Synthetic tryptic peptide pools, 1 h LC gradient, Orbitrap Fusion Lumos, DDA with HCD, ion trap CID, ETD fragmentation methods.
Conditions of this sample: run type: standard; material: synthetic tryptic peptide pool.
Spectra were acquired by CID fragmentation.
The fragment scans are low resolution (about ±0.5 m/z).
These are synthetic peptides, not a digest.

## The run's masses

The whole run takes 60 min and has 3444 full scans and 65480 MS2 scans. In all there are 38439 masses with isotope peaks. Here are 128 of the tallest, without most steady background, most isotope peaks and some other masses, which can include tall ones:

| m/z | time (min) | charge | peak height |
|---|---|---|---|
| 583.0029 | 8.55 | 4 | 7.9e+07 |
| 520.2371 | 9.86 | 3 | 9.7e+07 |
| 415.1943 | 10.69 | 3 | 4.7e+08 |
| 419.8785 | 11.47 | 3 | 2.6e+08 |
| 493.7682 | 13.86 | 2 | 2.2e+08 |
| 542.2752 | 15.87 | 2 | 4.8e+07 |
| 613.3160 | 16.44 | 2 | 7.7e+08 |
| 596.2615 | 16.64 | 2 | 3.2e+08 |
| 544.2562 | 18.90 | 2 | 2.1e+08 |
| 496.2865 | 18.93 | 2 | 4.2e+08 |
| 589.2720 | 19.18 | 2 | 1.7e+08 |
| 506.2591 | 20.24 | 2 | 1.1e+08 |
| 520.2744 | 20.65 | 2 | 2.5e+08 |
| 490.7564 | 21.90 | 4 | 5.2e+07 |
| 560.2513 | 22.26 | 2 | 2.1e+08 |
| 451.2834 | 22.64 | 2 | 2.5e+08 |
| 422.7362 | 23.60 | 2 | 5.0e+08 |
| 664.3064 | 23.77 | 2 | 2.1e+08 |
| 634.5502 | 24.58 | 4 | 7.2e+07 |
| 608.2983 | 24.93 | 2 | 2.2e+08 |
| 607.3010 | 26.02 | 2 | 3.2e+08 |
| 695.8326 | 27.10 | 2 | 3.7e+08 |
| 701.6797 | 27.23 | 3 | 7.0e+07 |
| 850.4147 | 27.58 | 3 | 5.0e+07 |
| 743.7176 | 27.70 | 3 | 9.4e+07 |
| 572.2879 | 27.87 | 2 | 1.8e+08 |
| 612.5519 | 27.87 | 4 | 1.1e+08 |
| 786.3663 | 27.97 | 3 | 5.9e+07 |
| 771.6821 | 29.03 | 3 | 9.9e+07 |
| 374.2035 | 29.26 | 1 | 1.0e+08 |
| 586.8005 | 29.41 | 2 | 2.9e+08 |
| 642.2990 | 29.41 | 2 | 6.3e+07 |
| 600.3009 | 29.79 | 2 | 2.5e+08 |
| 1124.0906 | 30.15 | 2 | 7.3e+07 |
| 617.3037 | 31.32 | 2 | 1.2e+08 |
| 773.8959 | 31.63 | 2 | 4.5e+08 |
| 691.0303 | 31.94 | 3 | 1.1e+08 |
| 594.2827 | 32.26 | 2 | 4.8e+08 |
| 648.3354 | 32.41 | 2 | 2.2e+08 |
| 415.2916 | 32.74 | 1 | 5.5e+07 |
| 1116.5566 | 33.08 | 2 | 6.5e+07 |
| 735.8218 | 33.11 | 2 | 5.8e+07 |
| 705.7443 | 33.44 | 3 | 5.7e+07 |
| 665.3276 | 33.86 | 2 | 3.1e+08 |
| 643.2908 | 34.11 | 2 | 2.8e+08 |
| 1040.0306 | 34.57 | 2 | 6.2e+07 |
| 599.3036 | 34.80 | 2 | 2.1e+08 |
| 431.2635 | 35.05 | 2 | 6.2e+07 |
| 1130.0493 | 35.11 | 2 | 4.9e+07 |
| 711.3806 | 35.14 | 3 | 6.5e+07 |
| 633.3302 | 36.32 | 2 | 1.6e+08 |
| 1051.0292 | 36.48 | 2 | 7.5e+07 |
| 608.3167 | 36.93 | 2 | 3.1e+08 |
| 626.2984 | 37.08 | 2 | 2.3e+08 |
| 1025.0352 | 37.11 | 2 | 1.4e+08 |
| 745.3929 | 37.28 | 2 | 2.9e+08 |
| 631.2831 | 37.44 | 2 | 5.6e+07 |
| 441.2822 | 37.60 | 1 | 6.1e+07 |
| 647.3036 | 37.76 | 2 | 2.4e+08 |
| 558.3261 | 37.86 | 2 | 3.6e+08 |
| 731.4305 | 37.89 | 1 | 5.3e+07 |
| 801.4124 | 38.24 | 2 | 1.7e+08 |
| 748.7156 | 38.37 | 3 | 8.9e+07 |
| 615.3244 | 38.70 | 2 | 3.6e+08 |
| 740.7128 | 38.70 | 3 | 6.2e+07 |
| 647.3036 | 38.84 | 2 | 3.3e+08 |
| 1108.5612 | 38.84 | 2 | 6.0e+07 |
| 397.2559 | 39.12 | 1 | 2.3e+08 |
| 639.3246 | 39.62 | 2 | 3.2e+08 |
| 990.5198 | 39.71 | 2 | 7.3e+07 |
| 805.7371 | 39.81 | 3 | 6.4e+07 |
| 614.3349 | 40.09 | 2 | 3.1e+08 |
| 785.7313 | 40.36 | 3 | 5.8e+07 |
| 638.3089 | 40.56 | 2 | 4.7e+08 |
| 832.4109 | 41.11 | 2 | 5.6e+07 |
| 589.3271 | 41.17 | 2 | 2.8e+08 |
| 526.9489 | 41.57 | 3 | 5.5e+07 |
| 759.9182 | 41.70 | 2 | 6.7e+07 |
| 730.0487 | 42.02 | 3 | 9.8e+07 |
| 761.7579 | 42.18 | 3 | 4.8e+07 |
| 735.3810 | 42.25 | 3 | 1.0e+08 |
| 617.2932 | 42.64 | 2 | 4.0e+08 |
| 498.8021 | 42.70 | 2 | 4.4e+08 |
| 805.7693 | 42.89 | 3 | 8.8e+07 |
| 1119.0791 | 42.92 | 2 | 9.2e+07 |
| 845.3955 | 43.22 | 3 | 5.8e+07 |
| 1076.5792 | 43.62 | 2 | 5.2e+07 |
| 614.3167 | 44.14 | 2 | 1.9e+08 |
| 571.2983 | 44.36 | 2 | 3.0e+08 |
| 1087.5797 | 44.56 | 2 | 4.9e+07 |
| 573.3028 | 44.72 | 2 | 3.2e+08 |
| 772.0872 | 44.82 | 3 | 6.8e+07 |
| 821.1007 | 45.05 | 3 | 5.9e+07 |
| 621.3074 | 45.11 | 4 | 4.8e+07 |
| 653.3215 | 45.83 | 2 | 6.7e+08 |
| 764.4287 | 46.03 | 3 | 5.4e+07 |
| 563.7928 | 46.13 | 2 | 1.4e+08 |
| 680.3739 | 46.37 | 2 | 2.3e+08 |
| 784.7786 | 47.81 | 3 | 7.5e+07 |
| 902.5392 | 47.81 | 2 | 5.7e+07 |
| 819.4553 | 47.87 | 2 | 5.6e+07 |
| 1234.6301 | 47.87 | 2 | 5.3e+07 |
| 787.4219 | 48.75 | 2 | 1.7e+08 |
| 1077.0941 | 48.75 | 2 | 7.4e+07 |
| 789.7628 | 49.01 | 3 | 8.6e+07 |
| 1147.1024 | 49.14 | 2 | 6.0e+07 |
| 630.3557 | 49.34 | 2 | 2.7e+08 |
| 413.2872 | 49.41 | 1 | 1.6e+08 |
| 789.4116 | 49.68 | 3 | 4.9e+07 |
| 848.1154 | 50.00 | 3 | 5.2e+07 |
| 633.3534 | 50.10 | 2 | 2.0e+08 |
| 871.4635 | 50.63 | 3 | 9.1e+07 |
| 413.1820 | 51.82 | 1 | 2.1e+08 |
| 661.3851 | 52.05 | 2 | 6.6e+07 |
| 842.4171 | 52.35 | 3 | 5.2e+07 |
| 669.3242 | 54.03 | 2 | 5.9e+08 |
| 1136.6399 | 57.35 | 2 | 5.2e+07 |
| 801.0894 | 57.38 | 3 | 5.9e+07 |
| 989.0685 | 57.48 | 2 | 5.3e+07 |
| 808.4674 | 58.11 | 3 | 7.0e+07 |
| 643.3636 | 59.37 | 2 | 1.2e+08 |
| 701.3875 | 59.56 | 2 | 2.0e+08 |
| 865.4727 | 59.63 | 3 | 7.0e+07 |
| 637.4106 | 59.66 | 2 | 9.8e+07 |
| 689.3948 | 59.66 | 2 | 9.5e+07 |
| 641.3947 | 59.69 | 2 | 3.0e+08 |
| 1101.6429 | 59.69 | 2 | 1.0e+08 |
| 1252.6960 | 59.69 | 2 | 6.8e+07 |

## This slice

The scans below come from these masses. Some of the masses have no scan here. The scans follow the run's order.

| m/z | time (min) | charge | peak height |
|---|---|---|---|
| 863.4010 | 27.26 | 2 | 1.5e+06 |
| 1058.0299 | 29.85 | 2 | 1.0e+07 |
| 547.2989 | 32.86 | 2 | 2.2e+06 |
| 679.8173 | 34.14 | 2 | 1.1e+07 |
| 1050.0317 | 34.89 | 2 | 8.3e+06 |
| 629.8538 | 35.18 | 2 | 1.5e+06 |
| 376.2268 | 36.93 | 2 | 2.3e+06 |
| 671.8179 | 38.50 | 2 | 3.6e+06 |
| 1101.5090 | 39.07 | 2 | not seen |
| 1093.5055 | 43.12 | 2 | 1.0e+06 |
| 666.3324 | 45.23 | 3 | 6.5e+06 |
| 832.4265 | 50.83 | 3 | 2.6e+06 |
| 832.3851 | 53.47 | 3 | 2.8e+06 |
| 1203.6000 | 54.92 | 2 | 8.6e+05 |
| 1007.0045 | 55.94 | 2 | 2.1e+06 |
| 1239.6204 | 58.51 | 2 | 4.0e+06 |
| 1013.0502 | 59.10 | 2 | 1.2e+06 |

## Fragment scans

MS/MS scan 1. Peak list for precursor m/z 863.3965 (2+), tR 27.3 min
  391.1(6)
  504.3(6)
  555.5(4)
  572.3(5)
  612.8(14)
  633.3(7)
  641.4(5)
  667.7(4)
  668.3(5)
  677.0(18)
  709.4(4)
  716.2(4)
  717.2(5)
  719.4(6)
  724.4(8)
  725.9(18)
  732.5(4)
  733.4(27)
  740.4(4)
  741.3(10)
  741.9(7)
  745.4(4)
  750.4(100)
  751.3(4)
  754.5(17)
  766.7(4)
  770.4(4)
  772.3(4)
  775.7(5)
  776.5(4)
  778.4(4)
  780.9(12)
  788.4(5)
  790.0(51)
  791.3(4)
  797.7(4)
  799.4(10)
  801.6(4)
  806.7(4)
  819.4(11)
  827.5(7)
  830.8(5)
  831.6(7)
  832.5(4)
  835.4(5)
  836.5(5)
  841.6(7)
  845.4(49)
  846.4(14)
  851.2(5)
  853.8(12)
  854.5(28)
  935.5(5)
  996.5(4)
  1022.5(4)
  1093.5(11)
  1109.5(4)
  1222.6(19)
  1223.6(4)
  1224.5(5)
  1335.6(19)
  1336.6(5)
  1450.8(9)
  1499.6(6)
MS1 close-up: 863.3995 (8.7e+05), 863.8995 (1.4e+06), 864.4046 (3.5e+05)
Candidate peptides: {"LLPSANHSDSAELDGAE": "99%"}
Labelled peaks: {"y4": 391.1, "y5": 504.3, "y6": 633.3, "b14 2+": 725.9, "b7": 733.4, "y15-H2O 2+": 741.3, "y15 2+": 750.4, "b15 2+": 754.5, "b16-H2O 2+": 780.9, "b16 2+": 790.0, "y8": 791.3, "prec-H2O 2+": 854.5, "b9": 935.5, "b10": 1022.5, "b11": 1093.5, "b12": 1222.6, "b12 iso1": 1223.6, "b13": 1335.6, "b13 iso1": 1336.6, "b14": 1450.8, "y15": 1499.6}

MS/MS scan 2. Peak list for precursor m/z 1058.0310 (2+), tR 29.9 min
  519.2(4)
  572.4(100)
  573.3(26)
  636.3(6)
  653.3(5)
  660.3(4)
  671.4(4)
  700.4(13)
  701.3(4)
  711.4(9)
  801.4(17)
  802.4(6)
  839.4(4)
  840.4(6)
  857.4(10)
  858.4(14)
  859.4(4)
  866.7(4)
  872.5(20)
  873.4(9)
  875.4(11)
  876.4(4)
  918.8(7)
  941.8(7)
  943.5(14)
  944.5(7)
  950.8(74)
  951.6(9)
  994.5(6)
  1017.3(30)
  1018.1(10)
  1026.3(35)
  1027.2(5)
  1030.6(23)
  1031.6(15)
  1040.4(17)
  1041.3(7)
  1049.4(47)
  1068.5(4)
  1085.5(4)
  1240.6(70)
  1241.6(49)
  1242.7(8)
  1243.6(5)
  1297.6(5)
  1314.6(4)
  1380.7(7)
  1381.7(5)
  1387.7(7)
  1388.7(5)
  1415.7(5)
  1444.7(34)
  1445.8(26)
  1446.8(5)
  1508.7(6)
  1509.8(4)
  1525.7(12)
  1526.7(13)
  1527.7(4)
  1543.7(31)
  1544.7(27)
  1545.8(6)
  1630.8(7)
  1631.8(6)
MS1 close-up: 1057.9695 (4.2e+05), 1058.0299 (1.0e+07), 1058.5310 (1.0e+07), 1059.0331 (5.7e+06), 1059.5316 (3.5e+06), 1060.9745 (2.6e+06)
Candidate peptides: {"QSPATSVGM[+15.9949]PLSAATQPGSVGR": "99%"}
Labelled peaks: {"y6 or b6": 572.4, "b7-H2O": 653.3, "b7": 671.4, "y7": 700.4, "y7 iso1": 701.3, "b8-NH3": 711.4, "y8": 801.4, "y8 iso1": 802.4, "b9-H2O": 857.4, "b9-NH3": 858.4, "b9-NH3 iso1": 859.4, "y18 2+": 866.7, "y9": 872.5, "y9 iso1": 873.4, "b9": 875.4, "b9 iso1": 876.4, "y10": 943.5, "y20 2+": 950.8, "y11": 1030.6, "y11 iso1": 1031.6, "prec-H2O 2+": 1049.4, "b11-NH3": 1068.5, "b11": 1085.5, "y13": 1240.6, "y13 iso1": 1241.6, "b13": 1243.6, "b14-NH3": 1297.6, "b14": 1314.6, "b15": 1415.7, "y15": 1444.7, "y15 iso1": 1445.8, "b16-H2O": 1525.7, "b16-NH3": 1526.7, "b16-NH3 iso1": 1527.7, "y16 or b16": 1543.7, "y17": 1630.8, "y17 iso1": 1631.8}

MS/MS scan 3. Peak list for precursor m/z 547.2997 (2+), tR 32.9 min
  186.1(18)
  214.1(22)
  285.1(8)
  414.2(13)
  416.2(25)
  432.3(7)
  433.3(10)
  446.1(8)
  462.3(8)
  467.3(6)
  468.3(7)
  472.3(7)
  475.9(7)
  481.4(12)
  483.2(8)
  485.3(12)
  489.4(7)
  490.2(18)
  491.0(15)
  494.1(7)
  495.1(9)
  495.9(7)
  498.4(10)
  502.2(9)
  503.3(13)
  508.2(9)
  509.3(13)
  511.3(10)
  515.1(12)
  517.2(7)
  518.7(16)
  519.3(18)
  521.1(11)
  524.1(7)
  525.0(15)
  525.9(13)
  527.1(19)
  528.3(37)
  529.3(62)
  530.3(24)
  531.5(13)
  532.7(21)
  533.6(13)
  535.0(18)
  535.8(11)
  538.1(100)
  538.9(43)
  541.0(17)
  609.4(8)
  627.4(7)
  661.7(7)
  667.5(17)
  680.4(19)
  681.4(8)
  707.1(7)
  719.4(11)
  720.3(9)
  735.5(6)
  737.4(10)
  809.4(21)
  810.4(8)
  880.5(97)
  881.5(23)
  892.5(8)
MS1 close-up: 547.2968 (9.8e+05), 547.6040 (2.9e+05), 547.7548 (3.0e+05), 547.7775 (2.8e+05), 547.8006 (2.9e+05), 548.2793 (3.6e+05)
Candidate peptides: {"NVAEATFTLK": "99%"}
Labelled peaks: {"a2": 186.1, "b2": 214.1, "b3": 285.1, "b4": 414.2, "b5-H2O": 467.3, "b5-NH3": 468.3, "b5": 485.3, "y4-H2O or y9 2+": 490.2, "y4": 508.2, "prec-H2O 2+": 538.1, "y5": 609.4, "y6": 680.4, "y6 iso1": 681.4, "y7": 809.4, "y7 iso1": 810.4, "y8": 880.5, "y8 iso1": 881.5}

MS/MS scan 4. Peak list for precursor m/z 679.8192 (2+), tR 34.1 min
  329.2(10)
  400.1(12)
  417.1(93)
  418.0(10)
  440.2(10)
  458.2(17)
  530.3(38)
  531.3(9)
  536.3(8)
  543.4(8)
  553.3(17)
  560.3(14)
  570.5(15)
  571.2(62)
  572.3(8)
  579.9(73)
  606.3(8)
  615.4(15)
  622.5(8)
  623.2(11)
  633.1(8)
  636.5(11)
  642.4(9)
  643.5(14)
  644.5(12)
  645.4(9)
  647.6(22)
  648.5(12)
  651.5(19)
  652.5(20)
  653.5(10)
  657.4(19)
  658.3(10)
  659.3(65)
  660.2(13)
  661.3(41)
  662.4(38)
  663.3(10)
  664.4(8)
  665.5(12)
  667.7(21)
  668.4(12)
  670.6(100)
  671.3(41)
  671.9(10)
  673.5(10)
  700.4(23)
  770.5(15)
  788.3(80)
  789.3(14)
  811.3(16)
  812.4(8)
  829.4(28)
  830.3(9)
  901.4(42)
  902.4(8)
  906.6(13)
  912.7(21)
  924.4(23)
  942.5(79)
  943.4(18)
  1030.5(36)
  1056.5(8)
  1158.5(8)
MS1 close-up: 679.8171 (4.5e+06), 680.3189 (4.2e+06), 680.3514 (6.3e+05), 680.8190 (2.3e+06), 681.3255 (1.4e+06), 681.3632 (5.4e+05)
Candidate peptides: {"SLQELEELNM[+15.9949]H": "99%"}
Labelled peaks: {"b3": 329.2, "y3-NH3": 400.1, "y3": 417.1, "y3 iso1": 418.0, "b4-H2O": 440.2, "b4": 458.2, "y4": 530.3, "y4 iso1": 531.3, "a5": 543.4, "b5-H2O": 553.3, "b5": 571.2, "b5 iso1": 572.3, "y9 2+": 579.9, "y10 2+": 636.5, "y5": 659.3, "y5 iso1": 660.2, "prec-H2O 2+": 670.6, "b6": 700.4, "y6": 788.3, "y6 iso1": 789.3, "b7-H2O": 811.3, "b7": 829.4, "b7 iso1": 830.3, "y7": 901.4, "y7 iso1": 902.4, "b8-H2O": 924.4, "b8": 942.5, "b8 iso1": 943.4, "y8": 1030.5, "b9": 1056.5, "y9": 1158.5}

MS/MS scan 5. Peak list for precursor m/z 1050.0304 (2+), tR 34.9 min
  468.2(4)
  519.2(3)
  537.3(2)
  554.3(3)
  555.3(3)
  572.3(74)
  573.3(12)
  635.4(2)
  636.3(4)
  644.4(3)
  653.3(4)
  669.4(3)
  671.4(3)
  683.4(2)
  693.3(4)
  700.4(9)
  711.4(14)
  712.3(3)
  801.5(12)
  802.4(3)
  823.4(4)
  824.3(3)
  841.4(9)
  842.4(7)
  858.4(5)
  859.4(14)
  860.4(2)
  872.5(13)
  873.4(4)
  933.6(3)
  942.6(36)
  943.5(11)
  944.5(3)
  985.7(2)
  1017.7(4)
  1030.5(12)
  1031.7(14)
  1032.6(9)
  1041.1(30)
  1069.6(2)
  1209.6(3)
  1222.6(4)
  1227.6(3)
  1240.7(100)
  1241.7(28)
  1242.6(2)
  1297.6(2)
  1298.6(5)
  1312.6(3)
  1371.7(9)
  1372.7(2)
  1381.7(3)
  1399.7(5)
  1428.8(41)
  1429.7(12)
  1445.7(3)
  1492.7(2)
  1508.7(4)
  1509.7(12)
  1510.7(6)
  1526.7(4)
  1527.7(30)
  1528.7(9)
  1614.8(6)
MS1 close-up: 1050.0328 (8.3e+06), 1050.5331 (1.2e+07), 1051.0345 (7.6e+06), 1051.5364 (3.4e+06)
Against scan 2, the neutral mass is about 16.00 Da lighter. Shared peaks include that scan's b7, y7, y8, y9, y10, y11 and y13. Moved by the same mass: that scan's b9 to 859.4, b11 to 1069.6, b13 to 1227.6, b14 to 1298.6, b15 to 1399.7.
Candidate peptides: {"QSPATSVGMPLSAATQPGSVGR": "99%"}
Labelled peaks: {"b5-NH3": 468.2, "y6 or b6": 572.3, "b7-H2O": 653.3, "b7": 671.4, "y7-NH3": 683.4, "y7": 700.4, "b8-NH3": 711.4, "b8-NH3 iso1": 712.3, "y8": 801.5, "y8 iso1": 802.4, "b9-H2O": 841.4, "y18 2+": 858.4, "b9": 859.4, "b9 iso1": 860.4, "y9": 872.5, "y9 iso1": 873.4, "y20 2+": 942.6, "y10": 943.5, "y10 iso1": 944.5, "y11": 1030.5, "prec-H2O 2+": 1041.1, "b11": 1069.6, "b13-H2O": 1209.6, "y13-H2O": 1222.6, "b13": 1227.6, "y13": 1240.7, "y13 iso1": 1241.7, "b14": 1298.6, "y14": 1371.7, "y14 iso1": 1372.7, "b15-H2O": 1381.7, "b15": 1399.7, "y15": 1428.8, "y15 iso1": 1429.7, "b16-H2O": 1509.7, "b16 or y16": 1527.7, "y17": 1614.8}

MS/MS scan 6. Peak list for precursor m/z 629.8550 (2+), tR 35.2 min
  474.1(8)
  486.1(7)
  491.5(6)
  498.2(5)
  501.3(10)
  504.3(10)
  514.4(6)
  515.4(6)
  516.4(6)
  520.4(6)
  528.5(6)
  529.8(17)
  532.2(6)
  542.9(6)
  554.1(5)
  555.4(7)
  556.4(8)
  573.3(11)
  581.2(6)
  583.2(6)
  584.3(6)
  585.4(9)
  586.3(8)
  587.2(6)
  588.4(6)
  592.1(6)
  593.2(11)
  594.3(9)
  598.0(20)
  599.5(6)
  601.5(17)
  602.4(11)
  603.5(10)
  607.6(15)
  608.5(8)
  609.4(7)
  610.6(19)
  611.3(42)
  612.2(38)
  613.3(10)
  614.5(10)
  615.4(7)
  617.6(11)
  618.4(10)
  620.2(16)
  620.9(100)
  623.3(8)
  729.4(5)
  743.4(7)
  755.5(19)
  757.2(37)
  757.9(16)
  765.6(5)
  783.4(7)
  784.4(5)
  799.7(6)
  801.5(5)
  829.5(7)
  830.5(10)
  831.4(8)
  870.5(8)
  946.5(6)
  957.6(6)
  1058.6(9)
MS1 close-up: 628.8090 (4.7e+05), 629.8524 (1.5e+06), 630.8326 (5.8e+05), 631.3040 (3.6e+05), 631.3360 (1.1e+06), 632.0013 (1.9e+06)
Candidate peptides: {"SLTSDPTVAVLR": "99%"}
Labelled peaks: {"b5-H2O": 486.1, "b5": 504.3, "y10 2+": 529.8, "b6-H2O": 583.2, "b6": 601.5, "prec-H2O 2+": 620.9, "y7": 755.5, "b8-H2O": 783.4, "b8": 801.5, "y8": 870.5, "y9": 957.6, "y10": 1058.6}

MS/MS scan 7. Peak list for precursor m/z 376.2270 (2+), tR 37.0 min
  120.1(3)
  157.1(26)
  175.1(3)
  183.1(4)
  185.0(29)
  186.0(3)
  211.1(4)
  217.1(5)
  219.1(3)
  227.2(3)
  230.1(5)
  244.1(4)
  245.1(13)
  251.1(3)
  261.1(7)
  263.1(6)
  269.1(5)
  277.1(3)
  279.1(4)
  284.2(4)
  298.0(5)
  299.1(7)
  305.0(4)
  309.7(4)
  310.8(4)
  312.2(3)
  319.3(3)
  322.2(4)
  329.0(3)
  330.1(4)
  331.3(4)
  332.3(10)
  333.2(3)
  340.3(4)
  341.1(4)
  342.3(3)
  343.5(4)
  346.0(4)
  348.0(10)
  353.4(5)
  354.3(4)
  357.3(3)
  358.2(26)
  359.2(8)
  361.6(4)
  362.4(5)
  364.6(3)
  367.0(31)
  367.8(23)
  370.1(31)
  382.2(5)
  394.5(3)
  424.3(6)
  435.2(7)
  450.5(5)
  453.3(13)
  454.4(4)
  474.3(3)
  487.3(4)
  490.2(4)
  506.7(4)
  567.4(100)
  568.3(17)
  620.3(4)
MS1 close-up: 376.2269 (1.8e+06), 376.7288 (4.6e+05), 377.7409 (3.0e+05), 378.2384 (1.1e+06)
Candidate peptides: {"ALNALHL": "99%"}
Labelled peaks: {"a2": 157.1, "b2": 185.0, "y2-H2O": 251.1, "y2": 269.1, "b3": 299.1, "prec-H2O 2+": 367.0, "b4": 370.1, "y3": 382.2, "y4": 453.3, "y4 iso1": 454.4, "y5": 567.4, "y5 iso1": 568.3, "b6": 620.3}

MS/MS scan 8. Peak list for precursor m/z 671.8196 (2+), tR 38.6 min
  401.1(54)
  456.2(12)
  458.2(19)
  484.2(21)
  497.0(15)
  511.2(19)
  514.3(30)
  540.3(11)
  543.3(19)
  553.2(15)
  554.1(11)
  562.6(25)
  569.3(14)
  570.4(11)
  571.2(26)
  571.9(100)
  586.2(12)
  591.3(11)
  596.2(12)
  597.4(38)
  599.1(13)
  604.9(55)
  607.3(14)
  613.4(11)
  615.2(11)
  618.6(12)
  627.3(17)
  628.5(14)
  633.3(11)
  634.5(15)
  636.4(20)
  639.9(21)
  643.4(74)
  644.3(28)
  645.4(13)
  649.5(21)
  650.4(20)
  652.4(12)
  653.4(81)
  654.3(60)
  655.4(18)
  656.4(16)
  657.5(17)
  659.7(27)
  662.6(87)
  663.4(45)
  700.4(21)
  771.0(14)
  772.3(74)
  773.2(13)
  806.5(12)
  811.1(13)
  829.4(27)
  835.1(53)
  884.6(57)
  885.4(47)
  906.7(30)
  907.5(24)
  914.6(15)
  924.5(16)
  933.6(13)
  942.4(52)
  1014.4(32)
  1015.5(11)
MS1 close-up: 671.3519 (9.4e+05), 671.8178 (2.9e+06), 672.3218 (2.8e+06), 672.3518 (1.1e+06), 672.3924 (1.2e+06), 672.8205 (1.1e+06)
Relative to scan 4, the neutral mass is about 16.00 Da lighter. Shared peaks include scan 4's b4, b5, b6, b7 and b8. Shifted by that mass: that scan's y3 to 401.1, y4 to 514.3, y5 to 643.4, y6 to 772.3, y8 to 1014.4.
Candidate peptides: {"SLQELEELNMH": "99%"}
Labelled peaks: {"y3": 401.1, "b4": 458.2, "y4": 514.3, "b5-H2O": 553.2, "b5": 571.2, "y9 2+": 571.9, "y5": 643.4, "y5 iso1": 644.3, "prec-H2O 2+": 662.6, "b6": 700.4, "y6": 772.3, "y6 iso1": 773.2, "b7": 829.4, "b8-H2O": 924.5, "b8": 942.4, "y8": 1014.4, "y8 iso1": 1015.5}

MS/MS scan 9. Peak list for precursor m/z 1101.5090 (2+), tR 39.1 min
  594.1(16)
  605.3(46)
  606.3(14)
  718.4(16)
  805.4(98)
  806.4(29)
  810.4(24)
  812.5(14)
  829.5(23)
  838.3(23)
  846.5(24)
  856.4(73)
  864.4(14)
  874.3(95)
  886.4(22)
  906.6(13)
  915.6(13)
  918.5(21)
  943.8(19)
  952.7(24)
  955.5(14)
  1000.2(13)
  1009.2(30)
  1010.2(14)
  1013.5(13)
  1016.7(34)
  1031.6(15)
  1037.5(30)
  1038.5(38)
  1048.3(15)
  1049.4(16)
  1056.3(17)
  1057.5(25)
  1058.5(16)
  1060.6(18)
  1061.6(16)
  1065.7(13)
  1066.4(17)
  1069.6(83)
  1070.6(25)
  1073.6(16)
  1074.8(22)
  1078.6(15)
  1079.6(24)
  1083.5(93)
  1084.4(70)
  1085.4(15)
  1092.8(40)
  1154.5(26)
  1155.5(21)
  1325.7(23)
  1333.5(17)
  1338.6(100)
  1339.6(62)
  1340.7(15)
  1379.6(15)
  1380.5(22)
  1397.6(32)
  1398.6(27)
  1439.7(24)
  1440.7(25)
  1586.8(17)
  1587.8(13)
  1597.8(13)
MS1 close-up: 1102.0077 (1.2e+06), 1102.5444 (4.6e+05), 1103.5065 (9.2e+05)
Candidate peptides: {"NALSTEM[+15.9949]TPC[+57.0215]YISLSEDVR": "99%"}
Labelled peaks: {"y5": 605.3, "y5 iso1": 606.3, "y6": 718.4, "y7": 805.4, "y7 iso1": 806.4, "b8-H2O": 846.5, "b8": 864.4, "y8": 918.5, "y16 2+": 952.7, "y17 2+": 1009.2, "prec-H2O 2+": 1092.8, "y11": 1338.6, "y11 iso1": 1339.6, "b12-H2O": 1379.6, "b12-NH3": 1380.5, "b12": 1397.6, "b12 iso1": 1398.6, "y12": 1439.7, "y12 iso1": 1440.7, "y13": 1586.8, "y13 iso1": 1587.8, "b14": 1597.8}

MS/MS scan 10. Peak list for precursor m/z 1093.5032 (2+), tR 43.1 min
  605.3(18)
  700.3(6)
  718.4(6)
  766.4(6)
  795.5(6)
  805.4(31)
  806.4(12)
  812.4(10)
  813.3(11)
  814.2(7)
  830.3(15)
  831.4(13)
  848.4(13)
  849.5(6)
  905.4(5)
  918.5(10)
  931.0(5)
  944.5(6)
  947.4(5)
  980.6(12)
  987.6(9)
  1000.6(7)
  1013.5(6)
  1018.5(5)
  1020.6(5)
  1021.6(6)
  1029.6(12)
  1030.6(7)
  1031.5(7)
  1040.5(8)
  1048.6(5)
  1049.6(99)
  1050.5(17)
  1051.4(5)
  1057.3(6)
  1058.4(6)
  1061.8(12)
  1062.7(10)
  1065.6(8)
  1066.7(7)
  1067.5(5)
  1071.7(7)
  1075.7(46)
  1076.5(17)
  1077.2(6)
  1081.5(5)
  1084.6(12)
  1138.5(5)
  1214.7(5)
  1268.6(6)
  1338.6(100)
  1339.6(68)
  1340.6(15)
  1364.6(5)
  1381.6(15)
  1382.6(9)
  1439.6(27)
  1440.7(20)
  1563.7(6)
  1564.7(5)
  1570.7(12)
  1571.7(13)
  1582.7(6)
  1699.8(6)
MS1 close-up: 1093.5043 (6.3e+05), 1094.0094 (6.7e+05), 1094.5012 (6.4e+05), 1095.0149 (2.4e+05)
Against scan 9, the neutral mass is about 16.01 Da lighter. Shared peaks include scan 9's y5, y6, y7, y8, y11 and y12. Moved by the same mass, divided by the ion's charge: that scan's b8 to 848.4, b12 to 1381.6, y13 to 1570.7, y16 2+ to 944.5.
Candidate peptides: {"NALSTEMTPC[+57.0215]YISLSEDVR": "90%"}
Labelled peaks: {"y5": 605.3, "y6-H2O": 700.3, "y6": 718.4, "y7": 805.4, "y7 iso1": 806.4, "b8-H2O": 830.3, "b8": 848.4, "b8 iso1": 849.5, "y8": 918.5, "y16 2+": 944.5, "y9": 1081.5, "prec-H2O 2+": 1084.6, "b11": 1268.6, "y11": 1338.6, "y11 iso1": 1339.6, "b12-NH3": 1364.6, "b12": 1381.6, "b12 iso1": 1382.6, "y12": 1439.6, "y12 iso1": 1440.7, "b14-H2O": 1563.7, "y13": 1570.7, "y13 iso1": 1571.7, "y14": 1699.8}

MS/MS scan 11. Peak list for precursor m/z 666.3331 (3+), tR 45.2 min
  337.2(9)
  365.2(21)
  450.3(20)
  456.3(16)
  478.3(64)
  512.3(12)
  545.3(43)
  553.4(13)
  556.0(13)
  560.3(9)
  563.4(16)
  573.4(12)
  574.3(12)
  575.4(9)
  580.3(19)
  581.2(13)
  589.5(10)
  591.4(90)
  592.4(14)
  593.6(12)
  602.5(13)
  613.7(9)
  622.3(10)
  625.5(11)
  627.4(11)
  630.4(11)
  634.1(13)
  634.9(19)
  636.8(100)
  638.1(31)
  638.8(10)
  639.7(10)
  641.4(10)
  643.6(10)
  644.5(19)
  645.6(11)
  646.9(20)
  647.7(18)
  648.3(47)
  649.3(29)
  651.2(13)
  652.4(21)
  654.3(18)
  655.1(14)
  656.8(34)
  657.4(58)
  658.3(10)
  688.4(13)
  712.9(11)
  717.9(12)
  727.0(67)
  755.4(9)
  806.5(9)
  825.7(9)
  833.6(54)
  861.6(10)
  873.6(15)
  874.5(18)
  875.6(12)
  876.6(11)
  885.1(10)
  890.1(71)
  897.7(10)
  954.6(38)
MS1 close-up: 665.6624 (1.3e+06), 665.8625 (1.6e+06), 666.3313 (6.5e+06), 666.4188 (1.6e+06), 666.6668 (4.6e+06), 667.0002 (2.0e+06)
Candidate peptides: {"SELEHSVDLEEALGRLEA": "99%"}
Labelled peaks: {"y5": 545.3, "b11 2+": 634.9, "b17 3+": 636.8, "b13 2+": 727.0, "b14 2+": 755.4, "b15 2+": 833.6, "b16 2+": 890.1, "b17 2+": 954.6}

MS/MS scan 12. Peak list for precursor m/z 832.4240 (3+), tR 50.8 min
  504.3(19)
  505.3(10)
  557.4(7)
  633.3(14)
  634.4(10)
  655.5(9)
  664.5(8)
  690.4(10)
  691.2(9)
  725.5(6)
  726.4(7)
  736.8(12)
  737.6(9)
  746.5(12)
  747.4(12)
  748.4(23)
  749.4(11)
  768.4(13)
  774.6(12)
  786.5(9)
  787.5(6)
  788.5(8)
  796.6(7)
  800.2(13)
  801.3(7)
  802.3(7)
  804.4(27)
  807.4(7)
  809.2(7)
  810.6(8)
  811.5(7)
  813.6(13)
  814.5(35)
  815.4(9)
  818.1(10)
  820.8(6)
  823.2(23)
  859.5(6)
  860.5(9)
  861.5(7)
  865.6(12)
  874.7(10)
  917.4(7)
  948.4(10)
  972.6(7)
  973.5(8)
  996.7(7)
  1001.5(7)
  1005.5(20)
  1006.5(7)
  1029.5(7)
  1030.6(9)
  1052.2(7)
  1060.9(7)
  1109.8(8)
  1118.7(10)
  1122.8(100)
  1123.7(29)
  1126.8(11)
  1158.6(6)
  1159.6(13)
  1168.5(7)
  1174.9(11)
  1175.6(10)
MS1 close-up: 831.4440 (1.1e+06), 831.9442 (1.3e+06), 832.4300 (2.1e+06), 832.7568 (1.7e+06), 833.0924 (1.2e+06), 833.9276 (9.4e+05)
Candidate peptides: {"C[+57.0215]LKSPLETLALTYGSLDEEDLK": "99%"}
Labelled peaks: {"y4": 504.3, "b10 2+": 557.4, "y5": 633.3, "b12-H2O 2+": 655.5, "b12 2+": 664.5, "y6": 748.4, "y6 iso1": 749.4, "b14 2+": 774.6, "b15 2+": 818.1, "b16-H2O 2+": 865.6, "b16 2+": 874.7, "y8": 948.4, "b18 2+": 996.7, "y9": 1005.5, "y9 iso1": 1006.5, "b20 2+": 1118.7}

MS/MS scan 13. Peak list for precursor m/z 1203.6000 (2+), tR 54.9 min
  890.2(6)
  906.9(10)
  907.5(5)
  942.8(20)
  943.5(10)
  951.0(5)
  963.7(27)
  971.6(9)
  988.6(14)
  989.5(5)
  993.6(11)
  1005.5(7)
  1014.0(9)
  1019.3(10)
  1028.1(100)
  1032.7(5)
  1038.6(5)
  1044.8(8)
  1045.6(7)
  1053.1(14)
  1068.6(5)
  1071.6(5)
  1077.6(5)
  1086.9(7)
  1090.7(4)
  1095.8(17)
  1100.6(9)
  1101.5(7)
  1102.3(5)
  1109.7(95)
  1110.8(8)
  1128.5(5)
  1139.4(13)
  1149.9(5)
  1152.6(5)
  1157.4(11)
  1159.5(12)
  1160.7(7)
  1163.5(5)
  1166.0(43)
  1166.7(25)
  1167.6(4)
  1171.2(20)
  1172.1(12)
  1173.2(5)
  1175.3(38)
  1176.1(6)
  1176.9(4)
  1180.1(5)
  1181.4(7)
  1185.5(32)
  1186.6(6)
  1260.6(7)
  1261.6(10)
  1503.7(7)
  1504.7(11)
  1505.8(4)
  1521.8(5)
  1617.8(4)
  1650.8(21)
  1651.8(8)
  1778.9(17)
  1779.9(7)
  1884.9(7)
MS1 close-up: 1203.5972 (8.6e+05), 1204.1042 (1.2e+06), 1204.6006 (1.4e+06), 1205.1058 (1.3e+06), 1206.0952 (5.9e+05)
Candidate peptides: {"LEPLVLVQLSEHYEQM[+15.9949]EYLG": "90%"}
Labelled peaks: {"b16 2+": 963.7, "b9-NH3": 988.6, "b9-NH3 iso1": 989.5, "b9": 1005.5, "b17 2+": 1028.1, "b18 2+": 1109.7, "b19 2+": 1166.0, "y9": 1185.5, "y9 iso1": 1186.6, "b13-H2O": 1503.7, "b13-NH3": 1504.7, "b13-NH3 iso1": 1505.8, "b13": 1521.8, "b14": 1650.8, "b14 iso1": 1651.8, "b15": 1778.9, "b15 iso1": 1779.9}

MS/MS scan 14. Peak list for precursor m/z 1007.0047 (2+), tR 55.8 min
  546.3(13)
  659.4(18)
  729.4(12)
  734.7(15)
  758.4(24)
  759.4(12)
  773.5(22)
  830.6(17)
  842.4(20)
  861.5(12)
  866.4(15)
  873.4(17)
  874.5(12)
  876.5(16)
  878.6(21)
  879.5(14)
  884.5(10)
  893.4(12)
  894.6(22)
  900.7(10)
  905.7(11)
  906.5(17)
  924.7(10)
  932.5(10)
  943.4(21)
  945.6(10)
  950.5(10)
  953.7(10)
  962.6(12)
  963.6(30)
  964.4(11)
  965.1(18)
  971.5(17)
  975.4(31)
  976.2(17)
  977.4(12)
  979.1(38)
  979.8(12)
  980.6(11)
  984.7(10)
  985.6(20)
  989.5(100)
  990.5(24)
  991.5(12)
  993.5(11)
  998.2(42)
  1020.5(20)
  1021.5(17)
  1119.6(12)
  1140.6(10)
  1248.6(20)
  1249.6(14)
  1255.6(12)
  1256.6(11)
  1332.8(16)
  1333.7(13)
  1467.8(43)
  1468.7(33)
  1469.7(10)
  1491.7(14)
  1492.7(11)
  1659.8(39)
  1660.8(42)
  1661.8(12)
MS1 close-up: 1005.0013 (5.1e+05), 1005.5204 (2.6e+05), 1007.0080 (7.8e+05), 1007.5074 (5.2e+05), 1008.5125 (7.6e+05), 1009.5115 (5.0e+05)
Candidate peptides: {"QGAPPAGWEVFDVWQGLR": "99%"}
Labelled peaks: {"y5": 659.4, "y6": 758.4, "y6 iso1": 759.4, "y14 2+": 830.6, "a9": 866.4, "y7": 873.4, "y7 iso1": 874.5, "b9-H2O": 876.5, "b10": 993.5, "prec-H2O 2+": 998.2, "y8": 1020.5, "y9": 1119.6, "b11": 1140.6, "y10": 1248.6, "y10 iso1": 1249.6, "b12": 1255.6, "b12 iso1": 1256.6, "y12": 1491.7, "y12 iso1": 1492.7, "y14": 1659.8, "y14 iso1": 1660.8}

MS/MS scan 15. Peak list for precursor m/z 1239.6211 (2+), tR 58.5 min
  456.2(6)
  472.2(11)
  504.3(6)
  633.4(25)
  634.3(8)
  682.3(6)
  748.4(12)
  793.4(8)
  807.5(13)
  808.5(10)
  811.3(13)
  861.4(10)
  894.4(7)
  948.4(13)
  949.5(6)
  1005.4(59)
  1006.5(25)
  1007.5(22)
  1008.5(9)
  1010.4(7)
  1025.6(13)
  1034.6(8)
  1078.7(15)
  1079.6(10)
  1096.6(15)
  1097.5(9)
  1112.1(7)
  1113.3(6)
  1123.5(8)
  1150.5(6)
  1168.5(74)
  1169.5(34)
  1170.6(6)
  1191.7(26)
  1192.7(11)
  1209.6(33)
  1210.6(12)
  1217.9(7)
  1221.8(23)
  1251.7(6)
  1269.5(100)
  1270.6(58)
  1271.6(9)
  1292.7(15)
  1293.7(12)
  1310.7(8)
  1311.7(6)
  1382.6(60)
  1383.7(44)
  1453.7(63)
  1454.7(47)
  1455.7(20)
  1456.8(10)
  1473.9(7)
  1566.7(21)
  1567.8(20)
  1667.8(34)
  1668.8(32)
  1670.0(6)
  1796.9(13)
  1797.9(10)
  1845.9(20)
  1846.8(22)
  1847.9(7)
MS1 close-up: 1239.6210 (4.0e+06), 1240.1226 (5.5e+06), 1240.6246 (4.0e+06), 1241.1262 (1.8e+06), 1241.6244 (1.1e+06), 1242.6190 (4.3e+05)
Against scan 12, the neutral mass is about 17.02 Da lighter. Shared peaks include scan 12's y4, y5, y6, y8 and y9.
Candidate peptides: {"C[+39.9949]LKSPLETLALTYGSLDEEDLK": "70%"}
Labelled peaks: {"b4": 472.2, "y4": 504.3, "y5": 633.4, "y5 iso1": 634.3, "b6": 682.3, "y6": 748.4, "b7-H2O": 793.4, "b7": 811.3, "y7": 861.4, "b8-H2O": 894.4, "y8": 948.4, "y8 iso1": 949.5, "y9": 1005.4, "y9 iso1": 1006.5, "b9": 1025.6, "b10-H2O": 1078.7, "b10": 1096.6, "b10 iso1": 1097.5, "y10-H2O": 1150.5, "y10": 1168.5, "y10 iso1": 1169.5, "b11-H2O": 1191.7, "b11-H2O iso1": 1192.7, "b11": 1209.6, "b11 iso1": 1210.6, "y11-H2O": 1251.7, "y11": 1269.5, "y11 iso1": 1270.6, "b12-H2O": 1292.7, "b12-H2O iso1": 1293.7, "b12": 1310.7, "b12 iso1": 1311.7, "y12": 1382.6, "y12 iso1": 1383.7, "y13": 1453.7, "y13 iso1": 1454.7, "b13": 1473.9, "y14": 1566.7, "y14 iso1": 1567.8, "y15": 1667.8, "y15 iso1": 1668.8, "y16": 1796.9, "y16 iso1": 1797.9, "b17": 1845.9, "b17 iso1": 1846.8}

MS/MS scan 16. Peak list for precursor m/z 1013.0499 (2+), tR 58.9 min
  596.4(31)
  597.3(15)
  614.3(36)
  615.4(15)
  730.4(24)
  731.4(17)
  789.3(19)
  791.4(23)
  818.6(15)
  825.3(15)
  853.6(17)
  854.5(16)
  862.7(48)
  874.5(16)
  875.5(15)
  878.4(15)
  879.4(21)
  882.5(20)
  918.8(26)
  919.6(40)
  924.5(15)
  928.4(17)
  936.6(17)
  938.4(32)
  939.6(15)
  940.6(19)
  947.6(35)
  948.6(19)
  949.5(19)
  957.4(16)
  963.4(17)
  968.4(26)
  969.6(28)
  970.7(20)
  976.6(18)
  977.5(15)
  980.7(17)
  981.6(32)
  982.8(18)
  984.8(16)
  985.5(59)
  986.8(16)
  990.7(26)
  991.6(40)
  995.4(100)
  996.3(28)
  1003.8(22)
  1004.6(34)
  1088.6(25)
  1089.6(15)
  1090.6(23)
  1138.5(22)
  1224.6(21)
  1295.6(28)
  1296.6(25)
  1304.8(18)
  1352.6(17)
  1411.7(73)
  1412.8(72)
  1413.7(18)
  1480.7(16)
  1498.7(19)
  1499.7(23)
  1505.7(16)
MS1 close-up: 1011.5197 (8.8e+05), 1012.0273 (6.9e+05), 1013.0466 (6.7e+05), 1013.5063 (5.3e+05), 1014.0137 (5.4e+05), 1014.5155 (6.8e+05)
Candidate peptides: {"LVATAASPPAGC[+57.0215]QAPIAFLGL": "90%"}
Labelled peaks: {"b7-H2O": 596.4, "b7-H2O iso1": 597.3, "b7": 614.3, "y7": 730.4, "b10": 879.4, "b11": 936.6, "b13": 1224.6, "b14": 1295.6, "b14 iso1": 1296.6, "y14": 1411.7, "y14 iso1": 1412.8, "y15-H2O": 1480.7, "y15": 1498.7, "b16": 1505.7}

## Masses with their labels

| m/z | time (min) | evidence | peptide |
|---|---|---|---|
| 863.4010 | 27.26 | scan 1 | LLPSANHSDSAELDGAE |
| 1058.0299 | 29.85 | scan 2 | QSPATSVGM[+15.9949]PLSAATQPGSVGR |
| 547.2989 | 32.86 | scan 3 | NVAEATFTLK |
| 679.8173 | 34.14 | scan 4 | SLQELEELNM[+15.9949]H |
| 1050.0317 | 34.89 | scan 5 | QSPATSVGMPLSAATQPGSVGR |
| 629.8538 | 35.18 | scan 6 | SLTSDPTVAVLR |
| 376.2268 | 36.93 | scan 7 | ALNALHL |
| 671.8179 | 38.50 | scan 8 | SLQELEELNMH |
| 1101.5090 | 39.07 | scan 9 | NALSTEM[+15.9949]TPC[+57.0215]YISLSEDVR |
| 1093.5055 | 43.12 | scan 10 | NALSTEMTPC[+57.0215]YISLSEDVR |
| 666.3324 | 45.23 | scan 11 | SELEHSVDLEEALGRLEA |
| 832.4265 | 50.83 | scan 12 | C[+57.0215]LKSPLETLALTYGSLDEEDLK |
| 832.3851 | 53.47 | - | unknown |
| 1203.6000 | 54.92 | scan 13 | LEPLVLVQLSEHYEQM[+15.9949]EYLG |
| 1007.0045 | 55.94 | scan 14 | QGAPPAGWEVFDVWQGLR |
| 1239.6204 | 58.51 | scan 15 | C[+39.9949]LKSPLETLALTYGSLDEEDLK (uncertain) |
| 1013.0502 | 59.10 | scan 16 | LVATAASPPAGC[+57.0215]QAPIAFLGL |